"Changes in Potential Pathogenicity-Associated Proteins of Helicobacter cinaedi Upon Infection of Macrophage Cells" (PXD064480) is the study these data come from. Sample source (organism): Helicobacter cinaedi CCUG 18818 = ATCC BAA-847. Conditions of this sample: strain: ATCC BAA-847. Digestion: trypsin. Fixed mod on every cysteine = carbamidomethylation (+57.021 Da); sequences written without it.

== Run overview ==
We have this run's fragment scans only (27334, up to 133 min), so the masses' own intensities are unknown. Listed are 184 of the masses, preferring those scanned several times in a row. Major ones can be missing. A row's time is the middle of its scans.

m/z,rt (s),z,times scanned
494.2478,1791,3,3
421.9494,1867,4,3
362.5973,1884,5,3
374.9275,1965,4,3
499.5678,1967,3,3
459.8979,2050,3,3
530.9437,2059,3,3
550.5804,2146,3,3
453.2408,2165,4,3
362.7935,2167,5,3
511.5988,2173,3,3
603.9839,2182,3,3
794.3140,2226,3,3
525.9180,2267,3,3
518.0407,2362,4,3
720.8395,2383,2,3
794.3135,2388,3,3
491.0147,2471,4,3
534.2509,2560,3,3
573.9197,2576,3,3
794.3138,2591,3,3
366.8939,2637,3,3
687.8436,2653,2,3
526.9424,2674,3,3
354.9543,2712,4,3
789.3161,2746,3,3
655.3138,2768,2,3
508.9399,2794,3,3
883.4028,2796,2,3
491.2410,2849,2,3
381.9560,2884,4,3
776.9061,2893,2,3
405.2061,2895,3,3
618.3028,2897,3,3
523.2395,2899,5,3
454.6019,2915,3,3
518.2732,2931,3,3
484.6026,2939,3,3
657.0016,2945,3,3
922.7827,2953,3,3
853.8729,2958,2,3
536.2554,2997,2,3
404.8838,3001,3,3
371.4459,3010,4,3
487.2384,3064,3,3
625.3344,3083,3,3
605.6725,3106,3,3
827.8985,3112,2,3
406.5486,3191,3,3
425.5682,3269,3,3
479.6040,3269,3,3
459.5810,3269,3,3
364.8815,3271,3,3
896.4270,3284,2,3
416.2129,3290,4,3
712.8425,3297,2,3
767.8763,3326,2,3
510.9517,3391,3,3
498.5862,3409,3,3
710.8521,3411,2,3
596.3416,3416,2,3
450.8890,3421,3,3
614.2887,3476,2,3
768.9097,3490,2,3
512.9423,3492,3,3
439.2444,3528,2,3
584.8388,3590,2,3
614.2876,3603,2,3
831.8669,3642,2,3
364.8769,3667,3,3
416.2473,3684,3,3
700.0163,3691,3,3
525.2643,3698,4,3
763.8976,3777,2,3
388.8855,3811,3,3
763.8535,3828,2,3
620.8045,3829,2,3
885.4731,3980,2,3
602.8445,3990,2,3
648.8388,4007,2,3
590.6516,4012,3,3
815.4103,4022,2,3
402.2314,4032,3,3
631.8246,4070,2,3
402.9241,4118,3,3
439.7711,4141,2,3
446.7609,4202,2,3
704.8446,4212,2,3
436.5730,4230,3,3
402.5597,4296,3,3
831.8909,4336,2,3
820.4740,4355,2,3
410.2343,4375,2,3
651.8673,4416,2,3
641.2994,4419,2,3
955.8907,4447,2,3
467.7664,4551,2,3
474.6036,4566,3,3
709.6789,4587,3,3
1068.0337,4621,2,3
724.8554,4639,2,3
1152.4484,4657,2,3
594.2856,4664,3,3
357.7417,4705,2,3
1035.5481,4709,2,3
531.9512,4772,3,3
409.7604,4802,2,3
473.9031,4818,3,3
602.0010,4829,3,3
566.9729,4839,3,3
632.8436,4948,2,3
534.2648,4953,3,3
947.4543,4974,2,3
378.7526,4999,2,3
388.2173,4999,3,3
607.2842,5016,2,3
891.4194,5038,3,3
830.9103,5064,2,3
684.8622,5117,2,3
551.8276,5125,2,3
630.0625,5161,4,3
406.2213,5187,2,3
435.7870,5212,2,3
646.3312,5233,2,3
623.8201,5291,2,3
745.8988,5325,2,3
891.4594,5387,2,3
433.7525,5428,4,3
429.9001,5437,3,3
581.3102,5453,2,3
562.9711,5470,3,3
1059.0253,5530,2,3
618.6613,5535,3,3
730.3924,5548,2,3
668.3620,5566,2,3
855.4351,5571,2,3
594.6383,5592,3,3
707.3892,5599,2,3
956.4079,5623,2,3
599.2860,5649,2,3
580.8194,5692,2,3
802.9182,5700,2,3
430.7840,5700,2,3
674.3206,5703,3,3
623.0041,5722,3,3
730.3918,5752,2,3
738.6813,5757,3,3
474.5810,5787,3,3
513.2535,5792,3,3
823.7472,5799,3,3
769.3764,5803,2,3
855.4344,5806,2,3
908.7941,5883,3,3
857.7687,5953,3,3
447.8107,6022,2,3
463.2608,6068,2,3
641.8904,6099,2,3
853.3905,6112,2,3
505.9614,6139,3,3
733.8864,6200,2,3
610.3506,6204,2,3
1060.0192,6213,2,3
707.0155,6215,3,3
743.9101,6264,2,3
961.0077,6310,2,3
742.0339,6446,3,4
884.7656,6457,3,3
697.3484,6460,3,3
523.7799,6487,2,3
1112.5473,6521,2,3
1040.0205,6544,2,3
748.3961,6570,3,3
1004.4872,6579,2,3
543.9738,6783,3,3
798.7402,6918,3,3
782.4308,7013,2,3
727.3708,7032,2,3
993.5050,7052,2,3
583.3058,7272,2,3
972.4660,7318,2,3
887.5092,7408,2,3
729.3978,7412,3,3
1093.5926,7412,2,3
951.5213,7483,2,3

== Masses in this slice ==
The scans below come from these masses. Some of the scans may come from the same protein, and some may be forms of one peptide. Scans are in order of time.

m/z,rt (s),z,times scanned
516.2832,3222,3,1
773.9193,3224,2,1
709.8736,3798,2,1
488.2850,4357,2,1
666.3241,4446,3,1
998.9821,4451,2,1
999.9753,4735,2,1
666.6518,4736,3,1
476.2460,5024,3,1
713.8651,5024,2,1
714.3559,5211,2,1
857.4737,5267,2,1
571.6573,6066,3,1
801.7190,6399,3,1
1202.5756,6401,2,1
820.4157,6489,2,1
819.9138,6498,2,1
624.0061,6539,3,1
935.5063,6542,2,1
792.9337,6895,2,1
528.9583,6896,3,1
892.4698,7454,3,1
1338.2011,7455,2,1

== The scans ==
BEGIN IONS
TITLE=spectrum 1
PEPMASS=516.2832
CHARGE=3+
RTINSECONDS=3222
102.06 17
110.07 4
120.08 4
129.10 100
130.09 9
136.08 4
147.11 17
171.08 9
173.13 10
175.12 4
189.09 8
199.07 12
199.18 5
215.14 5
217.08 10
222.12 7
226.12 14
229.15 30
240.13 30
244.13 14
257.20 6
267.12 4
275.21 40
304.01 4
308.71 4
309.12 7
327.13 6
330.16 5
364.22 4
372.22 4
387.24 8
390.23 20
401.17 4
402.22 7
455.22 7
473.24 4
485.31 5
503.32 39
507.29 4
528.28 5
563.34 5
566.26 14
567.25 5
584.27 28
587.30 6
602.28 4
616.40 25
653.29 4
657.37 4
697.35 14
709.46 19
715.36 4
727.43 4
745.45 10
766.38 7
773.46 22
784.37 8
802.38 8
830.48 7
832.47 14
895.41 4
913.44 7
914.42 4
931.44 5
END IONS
Proposed sequence: ESQKELSEILDKK
ID confidence: 0.99
Competing matches: n/a
What each peak is: [(102.06, "a1"), (129.10, "y1-18"), (130.09, "y1-17"), (147.11, "y1"), (189.09, "a2"), (199.07, "b2-18"), (217.08, "b2"), (244.13, "DK internal"), (257.20, "y2-18"), (275.21, "y2"), (308.71, "y5^2"), (327.13, "b3-18"), (330.16, "ELS internal"), (364.22, "y6-18^2"), (372.22, "y3-18"), (390.23, "y3"), (455.22, "b4-18"), (473.24, "b4"), (485.31, "y4-18"), (503.32, "y4"), (584.27, "b5-18"), (602.28, "b5"), (616.40, "y5"), (657.37, "y11-17^2"), (697.35, "b6-18"), (715.36, "b6"), (727.43, "y6-18"), (745.45, "y6"), (784.37, "b7-18"), (832.47, "y7"), (913.44, "b8-18"), (914.42, "b8-17"), (931.44, "b8")]

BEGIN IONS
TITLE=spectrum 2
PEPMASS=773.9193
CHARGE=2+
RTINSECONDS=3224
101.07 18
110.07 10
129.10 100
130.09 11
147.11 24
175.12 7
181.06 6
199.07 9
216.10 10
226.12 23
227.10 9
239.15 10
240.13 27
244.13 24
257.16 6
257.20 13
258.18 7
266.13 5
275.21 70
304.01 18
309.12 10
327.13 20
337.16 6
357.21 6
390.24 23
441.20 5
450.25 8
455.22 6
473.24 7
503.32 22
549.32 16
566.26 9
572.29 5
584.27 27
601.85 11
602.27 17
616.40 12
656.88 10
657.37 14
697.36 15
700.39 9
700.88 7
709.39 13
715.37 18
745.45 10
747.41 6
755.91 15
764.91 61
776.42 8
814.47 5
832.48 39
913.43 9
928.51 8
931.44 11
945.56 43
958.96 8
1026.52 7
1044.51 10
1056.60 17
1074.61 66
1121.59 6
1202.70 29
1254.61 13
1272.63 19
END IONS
Same neutral mass as scan 1, in a different charge state and at about the same time. Shared peaks include that scan's b8, y1, y2, y3, y4, y5, y6 and y7.
Proposed sequence: ESQKELSEILDKK
ID confidence: 0.99
Competing matches: n/a
What each peak is: [(101.07, "imm(Q)"), (129.10, "y1-18"), (130.09, "y1-17"), (147.11, "y1"), (199.07, "b2-18"), (216.10, "SQ internal"), (244.13, "DK internal"), (257.16, "QK internal"), (257.20, "y2-18"), (258.18, "y2-17"), (275.21, "y2"), (327.13, "b3-18"), (357.21, "LDK internal"), (390.24, "y3"), (455.22, "b4-18"), (473.24, "b4"), (503.32, "y4"), (584.27, "b5-18"), (601.85, "y10^2"), (602.27, "b5"), (616.40, "y5"), (656.88, "y11-18^2"), (657.37, "y11-17^2"), (697.36, "b6-18"), (700.39, "y12-18^2"), (700.88, "b12^2"), (709.39, "y12^2"), (715.37, "b6"), (745.45, "y6"), (764.91, "parent-18^2"), (814.47, "y7-18"), (832.48, "y7"), (913.43, "b8-18"), (931.44, "b8"), (945.56, "y8"), (1026.52, "b9-18"), (1044.51, "b9"), (1056.60, "y9-18"), (1074.61, "y9"), (1202.70, "y10"), (1254.61, "b11-18"), (1272.63, "b11")]

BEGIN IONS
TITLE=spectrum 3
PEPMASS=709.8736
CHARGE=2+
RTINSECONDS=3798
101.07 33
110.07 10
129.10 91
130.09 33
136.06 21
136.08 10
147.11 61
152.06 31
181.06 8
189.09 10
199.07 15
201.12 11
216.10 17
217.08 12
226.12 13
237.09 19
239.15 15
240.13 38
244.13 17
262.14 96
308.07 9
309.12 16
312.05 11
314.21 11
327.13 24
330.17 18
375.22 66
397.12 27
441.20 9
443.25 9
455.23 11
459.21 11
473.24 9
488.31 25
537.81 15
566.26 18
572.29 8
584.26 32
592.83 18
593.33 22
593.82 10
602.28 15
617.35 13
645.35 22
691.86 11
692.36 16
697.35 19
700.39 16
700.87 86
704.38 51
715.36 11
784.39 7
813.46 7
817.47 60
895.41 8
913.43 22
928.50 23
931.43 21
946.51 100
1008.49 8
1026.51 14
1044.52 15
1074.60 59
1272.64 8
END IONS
Relative to scan 2, the neutral mass is about 128.09 Da lighter. Recurring here: that scan's b4, b5, b6, b8, b9, b11 and y1. Moved by the same mass: that scan's y3 to 262.14 (y2 here), y4 to 375.22 (y3 here), y5 to 488.31 (y4 here), y6 to 617.35 (y5 here), y7 to 704.38 (y6 here).
Proposed sequence: ESQKELSEILDK
ID confidence: 0.99
Competing matches: n/a
What each peak is: [(101.07, "imm(Q)"), (129.10, "y1-18"), (130.09, "y1-17"), (147.11, "y1"), (189.09, "a2"), (199.07, "b2-18"), (201.12, "LS internal"), (216.10, "SQ internal"), (217.08, "b2"), (244.13, "y2-18"), (262.14, "y2"), (327.13, "b3-18"), (330.17, "ELS internal"), (375.22, "y3"), (443.25, "LSEI internal"), (455.23, "b4-18"), (459.21, "ELSE internal"), (473.24, "b4"), (488.31, "y4"), (537.81, "y9^2"), (584.26, "b5-18"), (592.83, "y10-18^2"), (593.33, "y10-17^2"), (602.28, "b5"), (617.35, "y5"), (645.35, "y11^2"), (697.35, "b6-18"), (700.87, "parent-18^2"), (704.38, "y6"), (715.36, "b6"), (784.39, "b7-18"), (817.47, "y7"), (913.43, "b8-18"), (928.50, "y8-18"), (931.43, "b8"), (946.51, "y8"), (1026.51, "b9-18"), (1044.52, "b9"), (1074.60, "y9"), (1272.64, "b11")]

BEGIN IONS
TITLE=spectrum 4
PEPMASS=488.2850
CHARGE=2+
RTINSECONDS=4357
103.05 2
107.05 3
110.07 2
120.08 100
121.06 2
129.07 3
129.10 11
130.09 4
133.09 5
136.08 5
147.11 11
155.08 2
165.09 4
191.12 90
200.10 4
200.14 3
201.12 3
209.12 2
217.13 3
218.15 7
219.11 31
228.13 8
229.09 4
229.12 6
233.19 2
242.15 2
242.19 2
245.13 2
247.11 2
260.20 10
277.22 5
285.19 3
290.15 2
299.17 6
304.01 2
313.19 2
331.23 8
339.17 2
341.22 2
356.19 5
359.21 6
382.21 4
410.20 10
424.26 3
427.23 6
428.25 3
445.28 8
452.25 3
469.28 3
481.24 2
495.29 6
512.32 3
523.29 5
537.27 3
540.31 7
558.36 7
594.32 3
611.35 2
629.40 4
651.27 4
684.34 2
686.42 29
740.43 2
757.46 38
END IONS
Proposed sequence: AFAGALNLAK
ID confidence: 0.99
Competing matches: n/a
What each peak is: [(120.08, "imm(F)"), (129.07, "AG internal"), (129.10, "y1-18"), (130.09, "y1-17"), (147.11, "y1"), (191.12, "a2"), (200.10, "AGA internal"), (200.14, "y2-18"), (201.12, "y2-17"), (218.15, "y2"), (219.11, "b2"), (228.13, "LN internal"), (242.15, "GAL internal"), (290.15, "b3"), (299.17, "ALN internal"), (313.19, "AGAL internal"), (331.23, "y3"), (341.22, "LNL internal"), (356.19, "GALN internal"), (428.25, "y4-17"), (445.28, "y4"), (558.36, "y5"), (629.40, "y6"), (686.42, "y7"), (740.43, "y8-17"), (757.46, "y8")]

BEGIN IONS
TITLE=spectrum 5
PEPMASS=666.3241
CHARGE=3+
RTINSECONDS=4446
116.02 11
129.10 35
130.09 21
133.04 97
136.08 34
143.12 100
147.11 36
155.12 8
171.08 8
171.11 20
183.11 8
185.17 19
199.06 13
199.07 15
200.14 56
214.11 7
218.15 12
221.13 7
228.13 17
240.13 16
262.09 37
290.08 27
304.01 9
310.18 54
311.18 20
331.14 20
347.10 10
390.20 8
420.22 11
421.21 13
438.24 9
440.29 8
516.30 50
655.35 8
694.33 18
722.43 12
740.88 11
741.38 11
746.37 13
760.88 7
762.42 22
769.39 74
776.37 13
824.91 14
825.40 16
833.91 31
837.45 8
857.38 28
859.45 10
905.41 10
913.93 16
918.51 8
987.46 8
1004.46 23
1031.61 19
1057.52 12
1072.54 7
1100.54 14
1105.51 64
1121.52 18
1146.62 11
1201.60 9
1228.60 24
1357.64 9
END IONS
Proposed sequence: GLCEGGNYDLRPNIQYK
ID confidence: 0.99
Competing matches: n/a
What each peak is: [(129.10, "y1-18"), (130.09, "y1-17"), (133.04, "imm(C(cam))"), (136.08, "imm(Y)"), (143.12, "a2"), (147.11, "y1"), (171.11, "b2"), (200.14, "NI-28 internal"), (228.13, "NI internal"), (262.09, "CE-28 internal"), (290.08, "CE internal"), (310.18, "y2"), (331.14, "b3"), (347.10, "CEG internal"), (420.22, "y3-18"), (421.21, "y3-17"), (438.24, "y3"), (516.30, "y8^2"), (655.35, "y10^2"), (740.88, "y12^2"), (741.38, "y12^2+i"), (760.88, "y13-17^2"), (762.42, "y6"), (769.39, "y13^2"), (824.91, "y14-18^2"), (825.40, "y14-17^2"), (833.91, "y14^2"), (905.41, "y15-17^2"), (913.93, "y15^2"), (918.51, "y7"), (1031.61, "y8"), (1146.62, "y9")]

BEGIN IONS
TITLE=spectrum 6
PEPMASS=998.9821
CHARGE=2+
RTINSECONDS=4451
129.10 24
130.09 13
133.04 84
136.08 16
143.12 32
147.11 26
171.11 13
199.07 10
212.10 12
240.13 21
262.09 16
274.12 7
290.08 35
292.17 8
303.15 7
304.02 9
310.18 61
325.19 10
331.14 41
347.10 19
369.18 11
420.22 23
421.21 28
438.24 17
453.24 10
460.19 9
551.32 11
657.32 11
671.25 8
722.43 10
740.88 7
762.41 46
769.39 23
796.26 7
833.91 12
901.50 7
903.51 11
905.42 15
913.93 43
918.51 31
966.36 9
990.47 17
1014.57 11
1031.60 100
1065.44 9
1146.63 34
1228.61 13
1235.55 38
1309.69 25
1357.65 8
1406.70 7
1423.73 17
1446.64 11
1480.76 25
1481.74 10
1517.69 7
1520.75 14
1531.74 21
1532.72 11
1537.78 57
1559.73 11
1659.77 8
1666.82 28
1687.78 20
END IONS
Same neutral mass as scan 5, in a different charge state and at about the same time. Recurring here: that scan's y6, y7, y8, y9, y12^2, y13^2, y14^2 and y15^2.
Proposed sequence: GLCEGGNYDLRPNIQYK
ID confidence: 0.99
Competing matches: n/a
What each peak is: [(129.10, "y1-18"), (130.09, "y1-17"), (133.04, "imm(C(cam))"), (136.08, "imm(Y)"), (143.12, "a2"), (147.11, "y1"), (171.11, "b2"), (212.10, "PN internal"), (262.09, "CE-28 internal"), (274.12, "LC internal"), (290.08, "CE internal"), (292.17, "y2-18"), (303.15, "a3"), (310.18, "y2"), (325.19, "PNI internal"), (331.14, "b3"), (347.10, "CEG internal"), (420.22, "y3-18"), (421.21, "y3-17"), (438.24, "y3"), (460.19, "b4"), (551.32, "y4"), (671.25, "b7-17"), (740.88, "y12^2"), (762.41, "y6"), (769.39, "y13^2"), (833.91, "y14^2"), (905.42, "y15-17^2"), (913.93, "y15^2"), (918.51, "y7"), (966.36, "b9"), (990.47, "parent-17^2"), (1014.57, "y8-17"), (1031.60, "y8"), (1146.63, "y9"), (1235.55, "b11"), (1309.69, "y10"), (1406.70, "y11-17"), (1423.73, "y11"), (1446.64, "b13"), (1480.76, "y12"), (1520.75, "y13-17"), (1531.74, "a14"), (1537.78, "y13"), (1559.73, "b14"), (1666.82, "y14"), (1687.78, "b15")]

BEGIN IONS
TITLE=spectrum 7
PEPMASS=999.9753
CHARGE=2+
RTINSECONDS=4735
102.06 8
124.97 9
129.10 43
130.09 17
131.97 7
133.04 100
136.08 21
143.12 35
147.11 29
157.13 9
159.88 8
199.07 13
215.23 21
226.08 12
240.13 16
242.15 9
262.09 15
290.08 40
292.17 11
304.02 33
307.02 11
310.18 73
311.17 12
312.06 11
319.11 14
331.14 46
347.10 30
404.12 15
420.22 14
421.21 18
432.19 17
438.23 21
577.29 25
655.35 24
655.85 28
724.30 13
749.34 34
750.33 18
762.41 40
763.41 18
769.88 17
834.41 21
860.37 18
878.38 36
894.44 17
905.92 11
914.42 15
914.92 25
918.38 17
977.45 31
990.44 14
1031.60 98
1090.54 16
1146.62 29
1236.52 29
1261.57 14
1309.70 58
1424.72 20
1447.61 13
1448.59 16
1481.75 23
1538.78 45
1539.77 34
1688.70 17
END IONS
Proposed sequence: GLCEGGN(deam)YDLRPNIQYK at M+1
ID confidence: 0.90
Competing matches: n/a
What each peak is: [(102.06, "imm(E)"), (129.10, "y1-18"), (130.09, "y1-17"), (133.04, "imm(C(cam))"), (136.08, "imm(Y)"), (143.12, "a2"), (147.11, "y1"), (242.15, "IQ internal"), (262.09, "CE-28 internal"), (290.08, "CE internal"), (292.17, "y2-18"), (310.18, "y2"), (331.14, "b3"), (347.10, "CEG internal"), (404.12, "CEGG internal"), (420.22, "y3-18"), (421.21, "y3-17"), (438.23, "y3"), (655.35, "y10^2"), (655.85, "y10^2+i"), (762.41, "y6"), (769.88, "y13^2"), (834.41, "y14^2"), (914.42, "y15^2"), (914.92, "y15^2+i"), (1031.60, "y8"), (1146.62, "y9"), (1236.52, "b11"), (1309.70, "y10"), (1424.72, "y11"), (1447.61, "b13"), (1481.75, "y12")]

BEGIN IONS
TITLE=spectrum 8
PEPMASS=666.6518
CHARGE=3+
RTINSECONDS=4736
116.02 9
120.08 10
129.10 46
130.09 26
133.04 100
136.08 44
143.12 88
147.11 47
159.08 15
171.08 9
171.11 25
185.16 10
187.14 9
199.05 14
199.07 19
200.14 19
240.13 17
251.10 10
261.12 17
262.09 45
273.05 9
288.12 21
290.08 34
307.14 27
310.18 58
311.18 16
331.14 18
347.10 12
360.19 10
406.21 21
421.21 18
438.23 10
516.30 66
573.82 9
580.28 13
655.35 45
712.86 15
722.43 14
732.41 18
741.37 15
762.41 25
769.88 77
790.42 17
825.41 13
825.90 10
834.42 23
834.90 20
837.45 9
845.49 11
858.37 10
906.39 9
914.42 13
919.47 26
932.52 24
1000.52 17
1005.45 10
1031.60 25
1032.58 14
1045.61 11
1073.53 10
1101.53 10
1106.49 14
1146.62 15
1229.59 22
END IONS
Relative to scan 5, this peptide measures about 0.98 Da heavier. Recurring here: scan 5's y1, y2, y3, y6, y8, y8^2, y9 and y10^2. Shifted by that mass, divided by the ion's charge: scan 5's y12^2 to 741.37, y13^2 to 769.88, y15^2 to 914.42.
Proposed sequence: GLCEGGN(deam)YDLRPNIQYK
ID confidence: 0.99
Competing matches: n/a
What each peak is: [(129.10, "y1-18"), (130.09, "y1-17"), (133.04, "imm(C(cam))"), (136.08, "imm(Y)"), (143.12, "a2"), (147.11, "y1"), (171.11, "b2"), (262.09, "CE-28 internal"), (290.08, "CE internal"), (310.18, "y2"), (331.14, "b3"), (347.10, "CEG internal"), (421.21, "y3-17"), (438.23, "y3"), (516.30, "y8^2"), (573.82, "y9^2"), (655.35, "y10^2"), (712.86, "y11^2"), (741.37, "y12^2"), (762.41, "y6"), (769.88, "y13^2"), (825.90, "y14-17^2"), (914.42, "y15^2"), (1031.60, "y8"), (1146.62, "y9")]

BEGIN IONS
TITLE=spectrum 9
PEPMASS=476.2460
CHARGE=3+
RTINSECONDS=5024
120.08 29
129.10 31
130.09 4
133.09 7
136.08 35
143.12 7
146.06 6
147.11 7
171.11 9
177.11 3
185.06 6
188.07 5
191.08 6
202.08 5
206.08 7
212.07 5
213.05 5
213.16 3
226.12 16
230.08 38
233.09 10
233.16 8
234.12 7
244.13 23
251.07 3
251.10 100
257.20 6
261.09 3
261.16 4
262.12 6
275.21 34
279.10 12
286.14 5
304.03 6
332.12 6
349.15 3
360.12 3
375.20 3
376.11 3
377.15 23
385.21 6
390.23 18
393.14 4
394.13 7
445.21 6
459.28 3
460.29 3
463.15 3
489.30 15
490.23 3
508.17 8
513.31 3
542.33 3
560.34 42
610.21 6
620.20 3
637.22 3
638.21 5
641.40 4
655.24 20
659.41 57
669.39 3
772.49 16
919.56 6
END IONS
Proposed sequence: DYDNFIVAVDKK
ID confidence: 0.99
Competing matches: n/a
What each peak is: [(120.08, "imm(F)"), (129.10, "y1-18"), (130.09, "y1-17"), (136.08, "imm(Y)"), (143.12, "VA-28 internal"), (147.11, "y1"), (171.11, "VA internal"), (202.08, "DN-28 internal"), (213.16, "IV internal"), (230.08, "DN internal"), (233.16, "FI-28 internal"), (234.12, "NF-28 internal"), (244.13, "DK internal"), (251.10, "a2"), (257.20, "y2-18"), (261.09, "b2-18"), (261.16, "FI internal"), (262.12, "NF internal"), (275.21, "y2"), (279.10, "b2"), (286.14, "AVD internal"), (375.20, "NFI internal"), (376.11, "b3-18"), (377.15, "DNF internal"), (385.21, "VAVD internal"), (390.23, "y3"), (393.14, "YDN internal"), (394.13, "b3"), (460.29, "y8^2"), (489.30, "y4"), (490.23, "DNFI internal"), (508.17, "b4"), (542.33, "y5-18"), (560.34, "y5"), (638.21, "b5-17"), (641.40, "y6-18"), (655.24, "b5"), (659.41, "y6"), (772.49, "y7"), (919.56, "y8")]

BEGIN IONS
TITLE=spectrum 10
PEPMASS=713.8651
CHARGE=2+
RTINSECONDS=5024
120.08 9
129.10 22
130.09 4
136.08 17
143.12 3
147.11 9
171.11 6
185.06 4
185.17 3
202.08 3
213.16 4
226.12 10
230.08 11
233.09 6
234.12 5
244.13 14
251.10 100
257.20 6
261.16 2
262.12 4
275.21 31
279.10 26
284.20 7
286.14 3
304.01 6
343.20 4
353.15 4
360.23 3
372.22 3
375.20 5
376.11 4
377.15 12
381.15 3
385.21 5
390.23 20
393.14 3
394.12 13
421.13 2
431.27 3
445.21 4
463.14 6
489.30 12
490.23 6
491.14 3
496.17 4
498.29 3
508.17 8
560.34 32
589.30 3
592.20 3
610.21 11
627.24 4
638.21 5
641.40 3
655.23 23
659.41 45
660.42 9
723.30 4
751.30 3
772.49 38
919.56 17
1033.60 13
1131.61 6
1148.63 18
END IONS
Same neutral mass as scan 9, in a different charge state and at about the same time. Recurring here: that scan's y1, y2, y3, y4, y5, y6, y7 and y8.
Proposed sequence: DYDNFIVAVDKK
ID confidence: 0.99
Competing matches: n/a
What each peak is: [(120.08, "imm(F)"), (129.10, "y1-18"), (130.09, "y1-17"), (136.08, "imm(Y)"), (143.12, "VA-28 internal"), (147.11, "y1"), (171.11, "VA internal"), (185.17, "IV-28 internal"), (202.08, "DN-28 internal"), (213.16, "IV internal"), (230.08, "DN internal"), (234.12, "NF-28 internal"), (244.13, "DK internal"), (251.10, "a2"), (257.20, "y2-18"), (261.16, "FI internal"), (262.12, "NF internal"), (275.21, "y2"), (279.10, "b2"), (284.20, "IVA internal"), (286.14, "AVD internal"), (343.20, "VDK internal"), (360.23, "FIV internal"), (372.22, "y3-18"), (375.20, "NFI internal"), (376.11, "b3-18"), (377.15, "DNF internal"), (385.21, "VAVD internal"), (390.23, "y3"), (393.14, "YDN internal"), (394.12, "b3"), (431.27, "FIVA internal"), (489.30, "y4"), (490.23, "DNFI internal"), (491.14, "b4-17"), (508.17, "b4"), (560.34, "y5"), (627.24, "a5"), (638.21, "b5-17"), (641.40, "y6-18"), (655.23, "b5"), (659.41, "y6"), (772.49, "y7"), (919.56, "y8"), (1033.60, "y9"), (1131.61, "y10-17"), (1148.63, "y10")]

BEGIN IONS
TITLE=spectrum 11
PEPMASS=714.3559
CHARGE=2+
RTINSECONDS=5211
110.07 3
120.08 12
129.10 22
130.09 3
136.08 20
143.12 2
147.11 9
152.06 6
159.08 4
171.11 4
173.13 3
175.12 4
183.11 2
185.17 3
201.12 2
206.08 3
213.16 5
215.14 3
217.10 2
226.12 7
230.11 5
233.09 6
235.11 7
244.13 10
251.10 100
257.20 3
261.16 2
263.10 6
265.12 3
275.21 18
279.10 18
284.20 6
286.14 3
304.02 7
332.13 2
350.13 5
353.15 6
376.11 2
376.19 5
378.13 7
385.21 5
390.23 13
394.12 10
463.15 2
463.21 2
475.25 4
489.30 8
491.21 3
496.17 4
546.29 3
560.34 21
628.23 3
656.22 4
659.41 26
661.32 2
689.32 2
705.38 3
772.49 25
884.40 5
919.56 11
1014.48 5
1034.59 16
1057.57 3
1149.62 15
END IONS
Relative to scan 9, this peptide measures about 0.98 Da heavier. The peaks in common include scan 9's y1, y2, y3, y4, y5, y6, y7 and y8. Shifted by that mass: that scan's b5 to 656.22.
Proposed sequence: DYDN(deam)FIVAVDKK
ID confidence: 0.99
Competing matches: n/a
What each peak is: [(120.08, "imm(F)"), (129.10, "y1-18"), (130.09, "y1-17"), (136.08, "imm(Y)"), (143.12, "VA-28 internal"), (147.11, "y1"), (171.11, "VA internal"), (185.17, "IV-28 internal"), (213.16, "IV internal"), (235.11, "N(deam)F-28 internal"), (244.13, "DK internal"), (251.10, "a2"), (257.20, "y2-18"), (261.16, "FI internal"), (263.10, "N(deam)F internal"), (275.21, "y2"), (279.10, "b2"), (284.20, "IVA internal"), (286.14, "AVD internal"), (376.11, "b3-18"), (376.19, "N(deam)FI internal"), (378.13, "DN(deam)F internal"), (385.21, "VAVD internal"), (390.23, "y3"), (394.12, "b3"), (475.25, "N(deam)FIV internal"), (489.30, "y4"), (491.21, "DN(deam)FI internal"), (560.34, "y5"), (628.23, "a5"), (656.22, "b5"), (659.41, "y6"), (772.49, "y7"), (919.56, "y8"), (1034.59, "y9"), (1149.62, "y10")]

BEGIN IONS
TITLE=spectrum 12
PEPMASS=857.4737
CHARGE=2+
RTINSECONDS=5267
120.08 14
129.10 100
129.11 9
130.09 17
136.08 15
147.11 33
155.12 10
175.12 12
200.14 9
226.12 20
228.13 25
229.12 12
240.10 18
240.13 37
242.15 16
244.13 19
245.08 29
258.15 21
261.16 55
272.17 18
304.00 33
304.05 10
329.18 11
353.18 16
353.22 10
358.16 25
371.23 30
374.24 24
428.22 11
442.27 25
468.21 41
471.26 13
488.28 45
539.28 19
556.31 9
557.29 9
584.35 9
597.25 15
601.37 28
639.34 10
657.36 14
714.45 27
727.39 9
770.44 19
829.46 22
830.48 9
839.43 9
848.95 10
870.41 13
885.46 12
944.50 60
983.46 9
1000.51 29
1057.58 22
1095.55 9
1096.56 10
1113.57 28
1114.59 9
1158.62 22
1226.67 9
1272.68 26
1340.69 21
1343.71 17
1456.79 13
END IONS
Proposed sequence: KEIANTLN(deam)DILNLNK
ID confidence: 0.98
Competing matches: n/a
What each peak is: [(129.10, "y1-18"), (130.09, "y1-17"), (147.11, "y1"), (200.14, "LN-28 internal"), (228.13, "LN internal"), (229.12, "LN(deam) internal"), (240.13, "b2-18"), (244.13, "y2-17"), (258.15, "b2"), (261.16, "y2"), (329.18, "NTL internal"), (353.22, "b3-18"), (371.23, "b3"), (374.24, "y3"), (442.27, "b4"), (471.26, "y4-17"), (488.28, "y4"), (539.28, "b5-17"), (556.31, "b5"), (557.29, "b10^2"), (584.35, "y5-17"), (601.37, "y5"), (639.34, "b6-18"), (657.36, "b6"), (714.45, "y6"), (727.39, "b13^2"), (770.44, "b7"), (829.46, "y7"), (848.95, "parent-17^2"), (885.46, "b8"), (944.50, "y8"), (983.46, "b9-17"), (1000.51, "b9"), (1057.58, "y9"), (1095.55, "b10-18"), (1096.56, "b10-17"), (1113.57, "b10"), (1158.62, "y10"), (1226.67, "b11"), (1272.68, "y11"), (1340.69, "b12"), (1343.71, "y12"), (1456.79, "y13")]

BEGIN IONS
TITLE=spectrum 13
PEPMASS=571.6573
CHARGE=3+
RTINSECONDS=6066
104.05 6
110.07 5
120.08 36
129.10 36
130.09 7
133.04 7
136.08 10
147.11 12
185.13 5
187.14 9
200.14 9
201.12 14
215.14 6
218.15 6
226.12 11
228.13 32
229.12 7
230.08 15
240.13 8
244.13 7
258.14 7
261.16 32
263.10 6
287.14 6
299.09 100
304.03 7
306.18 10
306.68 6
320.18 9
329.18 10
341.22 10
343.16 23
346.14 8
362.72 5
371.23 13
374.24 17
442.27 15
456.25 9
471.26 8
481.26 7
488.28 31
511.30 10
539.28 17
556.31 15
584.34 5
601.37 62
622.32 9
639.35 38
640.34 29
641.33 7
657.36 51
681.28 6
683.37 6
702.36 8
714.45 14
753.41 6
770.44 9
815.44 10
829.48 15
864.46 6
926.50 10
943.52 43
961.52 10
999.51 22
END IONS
Compared with scan 12, the neutral mass is about 0.98 Da lighter. Recurring here: that scan's b7, y1, y2, y3, y4, y5, y6 and y7. Shifted by that mass: that scan's b9 to 999.51, y8 to 943.52.
Proposed sequence: KEIANTLNDILNLNK
ID confidence: 0.99
Competing matches: n/a
What each peak is: [(129.10, "y1-18"), (130.09, "y1-17"), (147.11, "y1"), (185.13, "IA internal"), (187.14, "TL-28 internal"), (200.14, "LN-28 internal"), (215.14, "TL internal"), (228.13, "LN internal"), (230.08, "ND internal"), (240.13, "b2-18"), (244.13, "y2-17"), (258.14, "b2"), (261.16, "y2"), (287.14, "ANT internal"), (320.18, "b6-18^2"), (329.18, "b6^2"), (341.22, "ILN internal"), (343.16, "LND internal"), (371.23, "b3"), (374.24, "y3"), (442.27, "b4"), (471.26, "y4-17"), (488.28, "y4"), (539.28, "b5-17"), (556.31, "b5"), (584.34, "y5-17"), (601.37, "y5"), (639.35, "b6-18"), (640.34, "b6-17"), (657.36, "b6"), (714.45, "y6"), (753.41, "b7-17"), (770.44, "b7"), (829.48, "y7"), (926.50, "y8-17"), (943.52, "y8"), (999.51, "b9")]

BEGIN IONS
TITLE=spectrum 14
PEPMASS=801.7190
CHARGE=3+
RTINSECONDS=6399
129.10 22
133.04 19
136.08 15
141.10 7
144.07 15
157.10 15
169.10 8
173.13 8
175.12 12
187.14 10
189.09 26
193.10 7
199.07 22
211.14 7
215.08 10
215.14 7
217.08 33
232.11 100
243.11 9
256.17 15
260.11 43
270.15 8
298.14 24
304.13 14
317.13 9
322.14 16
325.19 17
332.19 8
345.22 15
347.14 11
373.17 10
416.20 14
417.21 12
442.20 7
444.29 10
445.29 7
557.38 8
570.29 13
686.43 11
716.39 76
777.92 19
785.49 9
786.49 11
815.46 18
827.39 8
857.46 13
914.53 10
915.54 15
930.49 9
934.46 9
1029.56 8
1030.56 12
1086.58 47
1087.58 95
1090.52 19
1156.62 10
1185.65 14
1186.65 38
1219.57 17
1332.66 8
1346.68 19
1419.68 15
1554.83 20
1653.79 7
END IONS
Proposed sequence: DTVGYTLSFSLECDVPSEQKK
ID confidence: 0.99
Competing matches: n/a
What each peak is: [(129.10, "y1-18"), (133.04, "imm(C(cam))"), (136.08, "imm(Y)"), (189.09, "a2"), (199.07, "b2-18"), (217.08, "b2"), (298.14, "b3-18"), (304.13, "GYT-18 internal"), (322.14, "GYT internal"), (373.17, "b4"), (570.29, "PSEQK internal"), (716.39, "y6"), (815.46, "y7"), (827.39, "y14^2"), (930.49, "y8"), (934.46, "y16^2"), (1090.52, "y9"), (1219.57, "y10"), (1332.66, "y11"), (1419.68, "y12"), (1653.79, "y14")]

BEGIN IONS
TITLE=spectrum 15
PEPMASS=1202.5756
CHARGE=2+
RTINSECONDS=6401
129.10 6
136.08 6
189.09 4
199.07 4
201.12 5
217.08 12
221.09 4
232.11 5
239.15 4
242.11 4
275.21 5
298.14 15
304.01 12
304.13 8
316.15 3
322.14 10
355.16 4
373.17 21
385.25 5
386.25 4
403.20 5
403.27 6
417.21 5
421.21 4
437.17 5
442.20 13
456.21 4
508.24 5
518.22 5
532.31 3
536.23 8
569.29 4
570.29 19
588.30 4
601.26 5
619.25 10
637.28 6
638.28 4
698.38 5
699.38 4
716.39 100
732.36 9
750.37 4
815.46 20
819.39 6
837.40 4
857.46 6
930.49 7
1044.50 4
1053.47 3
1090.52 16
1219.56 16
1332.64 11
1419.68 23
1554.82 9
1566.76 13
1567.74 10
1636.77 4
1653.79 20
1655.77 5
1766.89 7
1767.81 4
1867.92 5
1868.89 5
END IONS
Proposed sequence: DTVGYTLSFSLECDVPSEQKK at M+1
ID confidence: 0.99
Competing matches: n/a
What each peak is: [(129.10, "y1-18"), (136.08, "imm(Y)"), (189.09, "a2"), (199.07, "b2-18"), (201.12, "TV internal"), (217.08, "b2"), (221.09, "GY internal"), (275.21, "y2"), (298.14, "b3-18"), (304.13, "GYT-18 internal"), (316.15, "b3"), (322.14, "GYT internal"), (355.16, "b4-18"), (373.17, "b4"), (385.25, "y3-18"), (403.27, "y3"), (421.21, "TVGY internal"), (442.20, "PSEQ internal"), (508.24, "a5"), (518.22, "b5-18"), (532.31, "y4"), (536.23, "b5"), (570.29, "PSEQK internal"), (637.28, "b6"), (698.38, "y6-18"), (716.39, "y6"), (732.36, "b7-18"), (750.37, "b7"), (815.46, "y7"), (819.39, "b8-18"), (837.40, "b8"), (930.49, "y8"), (1044.50, "y18^2"), (1090.52, "y9"), (1219.56, "y10"), (1332.64, "y11"), (1419.68, "y12"), (1566.76, "y13"), (1636.77, "y14-17"), (1653.79, "y14"), (1867.92, "y16")]

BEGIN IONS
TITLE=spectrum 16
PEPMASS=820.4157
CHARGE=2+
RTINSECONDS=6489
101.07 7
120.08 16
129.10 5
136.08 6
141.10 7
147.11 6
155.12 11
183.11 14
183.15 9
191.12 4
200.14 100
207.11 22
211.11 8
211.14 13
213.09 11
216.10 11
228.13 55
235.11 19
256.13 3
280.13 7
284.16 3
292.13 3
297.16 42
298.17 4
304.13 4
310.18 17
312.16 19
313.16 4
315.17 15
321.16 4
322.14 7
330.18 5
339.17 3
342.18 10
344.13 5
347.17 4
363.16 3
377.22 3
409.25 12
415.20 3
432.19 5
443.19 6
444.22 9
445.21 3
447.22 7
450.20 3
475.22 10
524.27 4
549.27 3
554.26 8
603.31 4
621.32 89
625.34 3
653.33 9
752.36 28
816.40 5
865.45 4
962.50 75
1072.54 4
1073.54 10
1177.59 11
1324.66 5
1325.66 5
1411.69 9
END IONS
Proposed sequence: NISFSQPIMPDVYK at M+1
ID confidence: 0.99
Competing matches: n/a
What each peak is: [(101.07, "imm(Q)"), (120.08, "imm(F)"), (129.10, "y1-18"), (136.08, "imm(Y)"), (147.11, "y1"), (183.15, "PI-28 internal"), (200.14, "a2"), (207.11, "SF-28 internal"), (211.11, "b2-17"), (211.14, "PI internal"), (213.09, "PD internal"), (216.10, "SQ internal"), (228.13, "b2"), (235.11, "SF internal"), (297.16, "b3-18"), (304.13, "SFS-18 internal"), (310.18, "y2"), (312.16, "PDV internal"), (315.17, "b3"), (322.14, "SFS internal"), (342.18, "PIM internal"), (344.13, "MPD internal"), (363.16, "FSQ internal"), (409.25, "y3"), (443.19, "MPDV internal"), (444.22, "b4-18"), (450.20, "SFSQ internal"), (475.22, "PDVY internal"), (524.27, "y4"), (549.27, "b5"), (554.26, "PIMPD internal"), (603.31, "y5-18"), (621.32, "y5"), (653.33, "PIMPDV internal"), (752.36, "y6"), (865.45, "y7"), (962.50, "y8"), (1072.54, "y9-18"), (1073.54, "y9-17"), (1177.59, "y10"), (1324.66, "y11"), (1325.66, "y11+i"), (1411.69, "y12")]

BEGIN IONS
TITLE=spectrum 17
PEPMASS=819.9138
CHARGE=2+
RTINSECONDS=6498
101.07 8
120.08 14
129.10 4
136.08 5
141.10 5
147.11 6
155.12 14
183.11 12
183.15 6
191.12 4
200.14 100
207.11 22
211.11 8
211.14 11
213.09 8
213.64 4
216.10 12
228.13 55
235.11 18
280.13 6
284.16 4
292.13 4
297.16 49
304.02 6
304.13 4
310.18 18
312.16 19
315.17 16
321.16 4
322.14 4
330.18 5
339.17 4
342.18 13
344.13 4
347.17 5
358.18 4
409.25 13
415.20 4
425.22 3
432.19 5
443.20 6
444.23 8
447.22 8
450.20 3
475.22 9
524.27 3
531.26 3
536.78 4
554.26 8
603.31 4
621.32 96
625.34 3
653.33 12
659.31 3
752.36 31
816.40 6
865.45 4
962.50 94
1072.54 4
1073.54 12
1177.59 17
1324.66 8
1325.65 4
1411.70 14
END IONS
Proposed sequence: NISFSQPIMPDVYK
ID confidence: 0.99
Competing matches: n/a
What each peak is: [(101.07, "imm(Q)"), (120.08, "imm(F)"), (129.10, "y1-18"), (136.08, "imm(Y)"), (147.11, "y1"), (183.15, "PI-28 internal"), (200.14, "a2"), (207.11, "SF-28 internal"), (211.11, "b2-17"), (211.14, "PI internal"), (213.09, "PD internal"), (216.10, "SQ internal"), (228.13, "b2"), (235.11, "SF internal"), (297.16, "b3-18"), (304.13, "SFS-18 internal"), (310.18, "y2"), (312.16, "PDV internal"), (315.17, "b3"), (322.14, "SFS internal"), (342.18, "PIM internal"), (344.13, "MPD internal"), (409.25, "y3"), (443.20, "MPDV internal"), (444.23, "b4-18"), (450.20, "SFSQ internal"), (475.22, "PDVY internal"), (524.27, "y4"), (531.26, "b5-18"), (536.78, "y9-18^2"), (554.26, "PIMPD internal"), (603.31, "y5-18"), (621.32, "y5"), (653.33, "PIMPDV internal"), (659.31, "b6-18"), (752.36, "y6"), (865.45, "y7"), (962.50, "y8"), (1073.54, "y9-17"), (1177.59, "y10"), (1324.66, "y11"), (1411.70, "y12")]

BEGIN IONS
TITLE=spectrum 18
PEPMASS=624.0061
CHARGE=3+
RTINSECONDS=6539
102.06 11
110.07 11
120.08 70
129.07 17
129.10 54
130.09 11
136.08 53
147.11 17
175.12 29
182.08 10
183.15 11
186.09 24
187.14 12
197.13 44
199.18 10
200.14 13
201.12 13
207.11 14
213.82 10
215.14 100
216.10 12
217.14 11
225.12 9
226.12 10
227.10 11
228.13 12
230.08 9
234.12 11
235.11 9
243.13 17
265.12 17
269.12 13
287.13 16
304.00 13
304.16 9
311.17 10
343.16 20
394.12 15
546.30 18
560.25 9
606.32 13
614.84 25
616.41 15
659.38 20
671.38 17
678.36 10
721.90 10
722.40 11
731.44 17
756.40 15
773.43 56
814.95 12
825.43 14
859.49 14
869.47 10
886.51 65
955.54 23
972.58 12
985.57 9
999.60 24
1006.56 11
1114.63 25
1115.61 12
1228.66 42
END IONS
Proposed sequence: EIANTLNDILNLNKER
ID confidence: 0.99
Competing matches: n/a
What each peak is: [(102.06, "a1"), (175.12, "y1"), (186.09, "AN internal"), (200.14, "LN-28 internal"), (215.14, "a2"), (216.10, "NT internal"), (225.12, "b2-18"), (228.13, "LN internal"), (230.08, "ND internal"), (243.13, "b2"), (287.13, "y2-17"), (304.16, "y2"), (343.16, "LND internal"), (546.30, "y4"), (606.32, "y10-17^2"), (614.84, "y10^2"), (659.38, "y5"), (671.38, "y11^2"), (721.90, "y12^2"), (756.40, "b7"), (773.43, "y6"), (886.51, "y7"), (999.60, "y8"), (1114.63, "y9"), (1228.66, "y10")]

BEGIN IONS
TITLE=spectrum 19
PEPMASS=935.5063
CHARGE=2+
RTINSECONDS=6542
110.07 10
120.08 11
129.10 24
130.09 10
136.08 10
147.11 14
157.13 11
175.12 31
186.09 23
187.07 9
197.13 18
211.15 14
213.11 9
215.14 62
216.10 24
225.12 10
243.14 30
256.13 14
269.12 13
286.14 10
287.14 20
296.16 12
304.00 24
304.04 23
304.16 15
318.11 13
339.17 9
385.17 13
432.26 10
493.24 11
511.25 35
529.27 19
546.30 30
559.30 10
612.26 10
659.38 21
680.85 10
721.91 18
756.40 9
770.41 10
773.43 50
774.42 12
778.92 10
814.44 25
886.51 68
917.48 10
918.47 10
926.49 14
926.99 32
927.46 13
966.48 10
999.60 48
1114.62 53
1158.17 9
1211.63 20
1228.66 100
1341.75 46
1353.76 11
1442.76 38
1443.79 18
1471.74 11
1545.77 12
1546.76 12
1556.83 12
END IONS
Same neutral mass as scan 18, in a different charge state and at about the same time. Shared peaks include scan 18's y4, y5, y6, y7, y8, y9, y10 and y12^2.
Proposed sequence: EIANTLNDILNLNKER
ID confidence: 0.99
Competing matches: n/a
What each peak is: [(175.12, "y1"), (186.09, "AN internal"), (215.14, "a2"), (216.10, "NT internal"), (225.12, "b2-18"), (243.14, "b2"), (287.14, "y2-17"), (296.16, "b3-18"), (304.16, "y2"), (432.26, "y3"), (511.25, "b5-18"), (529.27, "b5"), (546.30, "y4"), (659.38, "y5"), (721.91, "y12^2"), (756.40, "b7"), (770.41, "y13-17^2"), (773.43, "y6"), (778.92, "y13^2"), (814.44, "y14^2"), (886.51, "y7"), (926.49, "parent-18^2"), (926.99, "parent-17^2"), (966.48, "b9-18"), (999.60, "y8"), (1114.62, "y9"), (1211.63, "b11"), (1228.66, "y10"), (1341.75, "y11"), (1556.83, "y13")]

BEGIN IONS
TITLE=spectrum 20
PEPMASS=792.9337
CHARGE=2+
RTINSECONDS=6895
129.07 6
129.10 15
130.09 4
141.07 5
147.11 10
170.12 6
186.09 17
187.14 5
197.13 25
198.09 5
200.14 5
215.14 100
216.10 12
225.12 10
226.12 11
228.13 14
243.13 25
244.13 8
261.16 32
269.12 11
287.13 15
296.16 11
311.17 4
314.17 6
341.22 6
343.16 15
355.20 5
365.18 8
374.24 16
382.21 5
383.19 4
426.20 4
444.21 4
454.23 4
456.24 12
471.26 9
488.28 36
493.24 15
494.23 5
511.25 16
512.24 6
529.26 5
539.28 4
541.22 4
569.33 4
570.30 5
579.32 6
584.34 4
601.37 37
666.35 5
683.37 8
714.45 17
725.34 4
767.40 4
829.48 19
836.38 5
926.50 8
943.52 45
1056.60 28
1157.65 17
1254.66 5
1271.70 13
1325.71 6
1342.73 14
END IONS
Against scan 13, this peptide measures about 128.10 Da lighter. Recurring here: scan 13's y1, y2, y3, y4, y5, y6, y7 and y8. Shifted by that mass: that scan's b3 to 243.13 (b2 here), b4 to 314.17 (b3 here), b6 to 529.26 (b5 here).
Proposed sequence: EIANTLNDILNLNK
ID confidence: 0.99
Competing matches: n/a
What each peak is: [(129.10, "y1-18"), (130.09, "y1-17"), (147.11, "y1"), (186.09, "AN internal"), (198.09, "NT-18 internal"), (200.14, "LN-28 internal"), (215.14, "a2"), (216.10, "NT internal"), (225.12, "b2-18"), (228.13, "LN internal"), (243.13, "b2"), (244.13, "y2-17"), (261.16, "y2"), (269.12, "ANT-18 internal"), (287.13, "ANT internal"), (296.16, "b3-18"), (314.17, "b3"), (341.22, "ILN internal"), (343.16, "LND internal"), (374.24, "y3"), (444.21, "TLND internal"), (456.24, "LNDI internal"), (471.26, "y4-17"), (488.28, "y4"), (511.25, "b5-18"), (512.24, "b5-17"), (529.26, "b5"), (584.34, "y5-17"), (601.37, "y5"), (714.45, "y6"), (829.48, "y7"), (926.50, "y8-17"), (943.52, "y8"), (1056.60, "y9"), (1157.65, "y10"), (1254.66, "y11-17"), (1271.70, "y11"), (1325.71, "y12-17"), (1342.73, "y12")]

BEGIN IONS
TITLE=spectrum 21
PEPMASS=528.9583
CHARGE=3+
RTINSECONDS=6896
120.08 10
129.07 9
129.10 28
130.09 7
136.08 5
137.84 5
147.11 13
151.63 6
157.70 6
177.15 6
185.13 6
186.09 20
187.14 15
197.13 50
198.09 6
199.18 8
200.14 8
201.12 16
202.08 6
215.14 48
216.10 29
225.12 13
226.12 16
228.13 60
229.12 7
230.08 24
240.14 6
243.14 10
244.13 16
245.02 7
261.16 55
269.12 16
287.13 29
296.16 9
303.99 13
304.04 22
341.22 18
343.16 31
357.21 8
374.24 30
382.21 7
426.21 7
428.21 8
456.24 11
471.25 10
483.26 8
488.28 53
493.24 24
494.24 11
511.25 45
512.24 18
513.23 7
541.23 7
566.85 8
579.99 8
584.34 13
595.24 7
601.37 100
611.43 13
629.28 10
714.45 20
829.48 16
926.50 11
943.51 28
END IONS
Same neutral mass as scan 20, at another charge and at about the same time. Shared peaks include scan 20's y1, y2, y3, y4, y5, y6, y7 and y8.
Proposed sequence: EIANTLNDILNLNK
ID confidence: 0.99
Competing matches: n/a
What each peak is: [(129.10, "y1-18"), (130.09, "y1-17"), (147.11, "y1"), (185.13, "IA internal"), (186.09, "AN internal"), (198.09, "NT-18 internal"), (200.14, "LN-28 internal"), (202.08, "ND-28 internal"), (215.14, "a2"), (216.10, "NT internal"), (225.12, "b2-18"), (228.13, "LN internal"), (230.08, "ND internal"), (243.14, "b2"), (244.13, "y2-17"), (261.16, "y2"), (269.12, "ANT-18 internal"), (287.13, "ANT internal"), (296.16, "b3-18"), (341.22, "ILN internal"), (343.16, "LND internal"), (357.21, "y3-17"), (374.24, "y3"), (428.21, "b4"), (456.24, "LNDI internal"), (471.25, "y4-17"), (488.28, "y4"), (511.25, "b5-18"), (584.34, "y5-17"), (601.37, "y5"), (714.45, "y6"), (829.48, "y7"), (943.51, "y8")]

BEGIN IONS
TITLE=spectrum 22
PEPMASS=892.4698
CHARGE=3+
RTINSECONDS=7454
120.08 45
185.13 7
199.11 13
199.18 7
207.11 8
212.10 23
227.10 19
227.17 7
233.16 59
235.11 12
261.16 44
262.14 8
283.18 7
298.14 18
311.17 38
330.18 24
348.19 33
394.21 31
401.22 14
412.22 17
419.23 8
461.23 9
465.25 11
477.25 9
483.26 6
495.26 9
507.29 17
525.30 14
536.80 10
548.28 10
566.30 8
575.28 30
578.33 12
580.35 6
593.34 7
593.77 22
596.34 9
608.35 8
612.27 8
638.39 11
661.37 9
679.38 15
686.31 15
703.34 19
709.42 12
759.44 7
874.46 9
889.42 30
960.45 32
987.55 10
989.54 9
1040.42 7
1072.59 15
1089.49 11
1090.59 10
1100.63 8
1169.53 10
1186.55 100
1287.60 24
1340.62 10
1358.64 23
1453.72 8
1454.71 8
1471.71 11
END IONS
Proposed sequence: FLSFLAPNVTIIATPEAWQNAQDK at M+1
ID confidence: 0.99
Competing matches: n/a
What each peak is: [(120.08, "imm(F)"), (185.13, "LA internal"), (199.11, "TP internal"), (199.18, "II-28 internal"), (207.11, "SF-28 internal"), (212.10, "PN internal"), (227.10, "PE internal"), (227.17, "II internal"), (233.16, "a2"), (235.11, "SF internal"), (261.16, "b2"), (262.14, "y2"), (298.14, "PEA internal"), (311.17, "PNV internal"), (330.18, "b3-18"), (348.19, "b3"), (412.22, "PNVT internal"), (419.23, "SFLA internal"), (461.23, "y4"), (477.25, "b4-18"), (495.26, "b4"), (525.30, "PNVTI internal"), (575.28, "y5"), (580.35, "a5"), (593.77, "y10^2"), (608.35, "b5"), (612.27, "PEAWQ internal"), (661.37, "b6-18"), (679.38, "b6"), (686.31, "y6-17"), (703.34, "y6"), (889.42, "y7"), (960.45, "y8"), (989.54, "b9"), (1072.59, "b10-18"), (1089.49, "y9"), (1090.59, "b10"), (1169.53, "y10-17"), (1186.55, "y10"), (1287.60, "y11"), (1340.62, "y12-18"), (1358.64, "y12"), (1453.72, "y13-18"), (1454.71, "y13-17"), (1471.71, "y13")]

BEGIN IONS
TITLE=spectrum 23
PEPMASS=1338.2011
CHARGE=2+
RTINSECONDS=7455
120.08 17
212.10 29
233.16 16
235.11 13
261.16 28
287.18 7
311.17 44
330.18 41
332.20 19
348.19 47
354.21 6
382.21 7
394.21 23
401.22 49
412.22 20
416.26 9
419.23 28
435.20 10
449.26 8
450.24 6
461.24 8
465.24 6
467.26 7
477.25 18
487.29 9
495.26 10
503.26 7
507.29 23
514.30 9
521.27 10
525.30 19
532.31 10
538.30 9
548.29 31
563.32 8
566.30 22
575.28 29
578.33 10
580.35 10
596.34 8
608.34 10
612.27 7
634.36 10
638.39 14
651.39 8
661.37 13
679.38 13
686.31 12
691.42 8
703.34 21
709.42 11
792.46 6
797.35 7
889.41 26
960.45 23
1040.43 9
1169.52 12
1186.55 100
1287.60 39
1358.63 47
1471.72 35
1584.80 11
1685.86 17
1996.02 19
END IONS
Proposed sequence: FLSFLAPNVTIIATPEAWQNAQDK at M+1
ID confidence: 0.99
Competing matches: n/a
What each peak is: [(120.08, "imm(F)"), (212.10, "PN internal"), (233.16, "a2"), (235.11, "SF internal"), (261.16, "b2"), (311.17, "PNV internal"), (330.18, "b3-18"), (332.20, "FLA internal"), (348.19, "b3"), (412.22, "PNVT internal"), (419.23, "SFLA internal"), (461.24, "y4"), (467.26, "a4"), (477.25, "b4-18"), (495.26, "b4"), (525.30, "PNVTI internal"), (575.28, "y5"), (580.35, "a5"), (608.34, "b5"), (612.27, "PEAWQ internal"), (638.39, "PNVTII internal"), (651.39, "a6"), (661.37, "b6-18"), (679.38, "b6"), (686.31, "y6-17"), (703.34, "y6"), (889.41, "y7"), (960.45, "y8"), (1169.52, "y10-17"), (1186.55, "y10"), (1287.60, "y11"), (1358.63, "y12"), (1471.72, "y13"), (1584.80, "y14"), (1685.86, "y15"), (1996.02, "y18")]

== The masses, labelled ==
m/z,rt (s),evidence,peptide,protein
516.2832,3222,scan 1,ESQKELSEILDKK,Outer membrane protein (A0AAI8MLX4)
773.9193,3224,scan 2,ESQKELSEILDKK,Outer membrane protein (A0AAI8MLX4)
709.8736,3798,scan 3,ESQKELSEILDK,Outer membrane protein (A0AAI8MLX4)
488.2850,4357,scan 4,AFAGALNLAK,Outer membrane protein (A0AAI8MLX4)
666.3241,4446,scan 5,GLCEGGNYDLRPNIQYK,Outer membrane protein (A0AAI8MLX4)
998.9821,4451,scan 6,GLCEGGNYDLRPNIQYK,Outer membrane protein (A0AAI8MLX4)
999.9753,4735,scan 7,GLCEGGN(deam)YDLRPNIQYK at M+1,Outer membrane protein (A0AAI8MLX4)
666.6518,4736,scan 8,GLCEGGN(deam)YDLRPNIQYK,Outer membrane protein (A0AAI8MLX4)
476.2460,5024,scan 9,DYDNFIVAVDKK,Outer membrane protein (A0AAI8MLX4)
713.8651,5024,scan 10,DYDNFIVAVDKK,Outer membrane protein (A0AAI8MLX4)
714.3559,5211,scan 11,DYDN(deam)FIVAVDKK,Outer membrane protein (A0AAI8MLX4)
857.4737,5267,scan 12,KEIANTLN(deam)DILNLNK,Outer membrane protein (A0AAI8MLX4)
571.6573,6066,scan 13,KEIANTLNDILNLNK,Outer membrane protein (A0AAI8MLX4)
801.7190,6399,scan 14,DTVGYTLSFSLECDVPSEQKK,Outer membrane protein (A0AAI8MLX4)
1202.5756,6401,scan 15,DTVGYTLSFSLECDVPSEQKK at M+1,Outer membrane protein (A0AAI8MLX4)
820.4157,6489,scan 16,NISFSQPIMPDVYK at M+1,Outer membrane protein (A0AAI8MLX4)
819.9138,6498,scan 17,NISFSQPIMPDVYK,Outer membrane protein (A0AAI8MLX4)
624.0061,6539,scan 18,EIANTLNDILNLNKER,Outer membrane protein (A0AAI8MLX4)
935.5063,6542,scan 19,EIANTLNDILNLNKER,Outer membrane protein (A0AAI8MLX4)
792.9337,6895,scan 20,EIANTLNDILNLNK,Outer membrane protein (A0AAI8MLX4)
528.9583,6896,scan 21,EIANTLNDILNLNK,Outer membrane protein (A0AAI8MLX4)
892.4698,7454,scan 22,FLSFLAPNVTIIATPEAWQNAQDK at M+1,Outer membrane protein (A0AAI8MLX4)
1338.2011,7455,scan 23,FLSFLAPNVTIIATPEAWQNAQDK at M+1,Outer membrane protein (A0AAI8MLX4)

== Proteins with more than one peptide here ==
- Scans 1, 2, 3, 4, 5, 6, 7, 8, 9, 10, 11, 12, 13, 14, 15, 16, 17, 18, 19, 20, 21, 22 and 23: 11 peptides of Outer membrane protein (HCBAA847_0796, A0AAI8MLX4). These scans cover residues 47-60, 83-116, 122-154 and 160-206 of its 259 residues.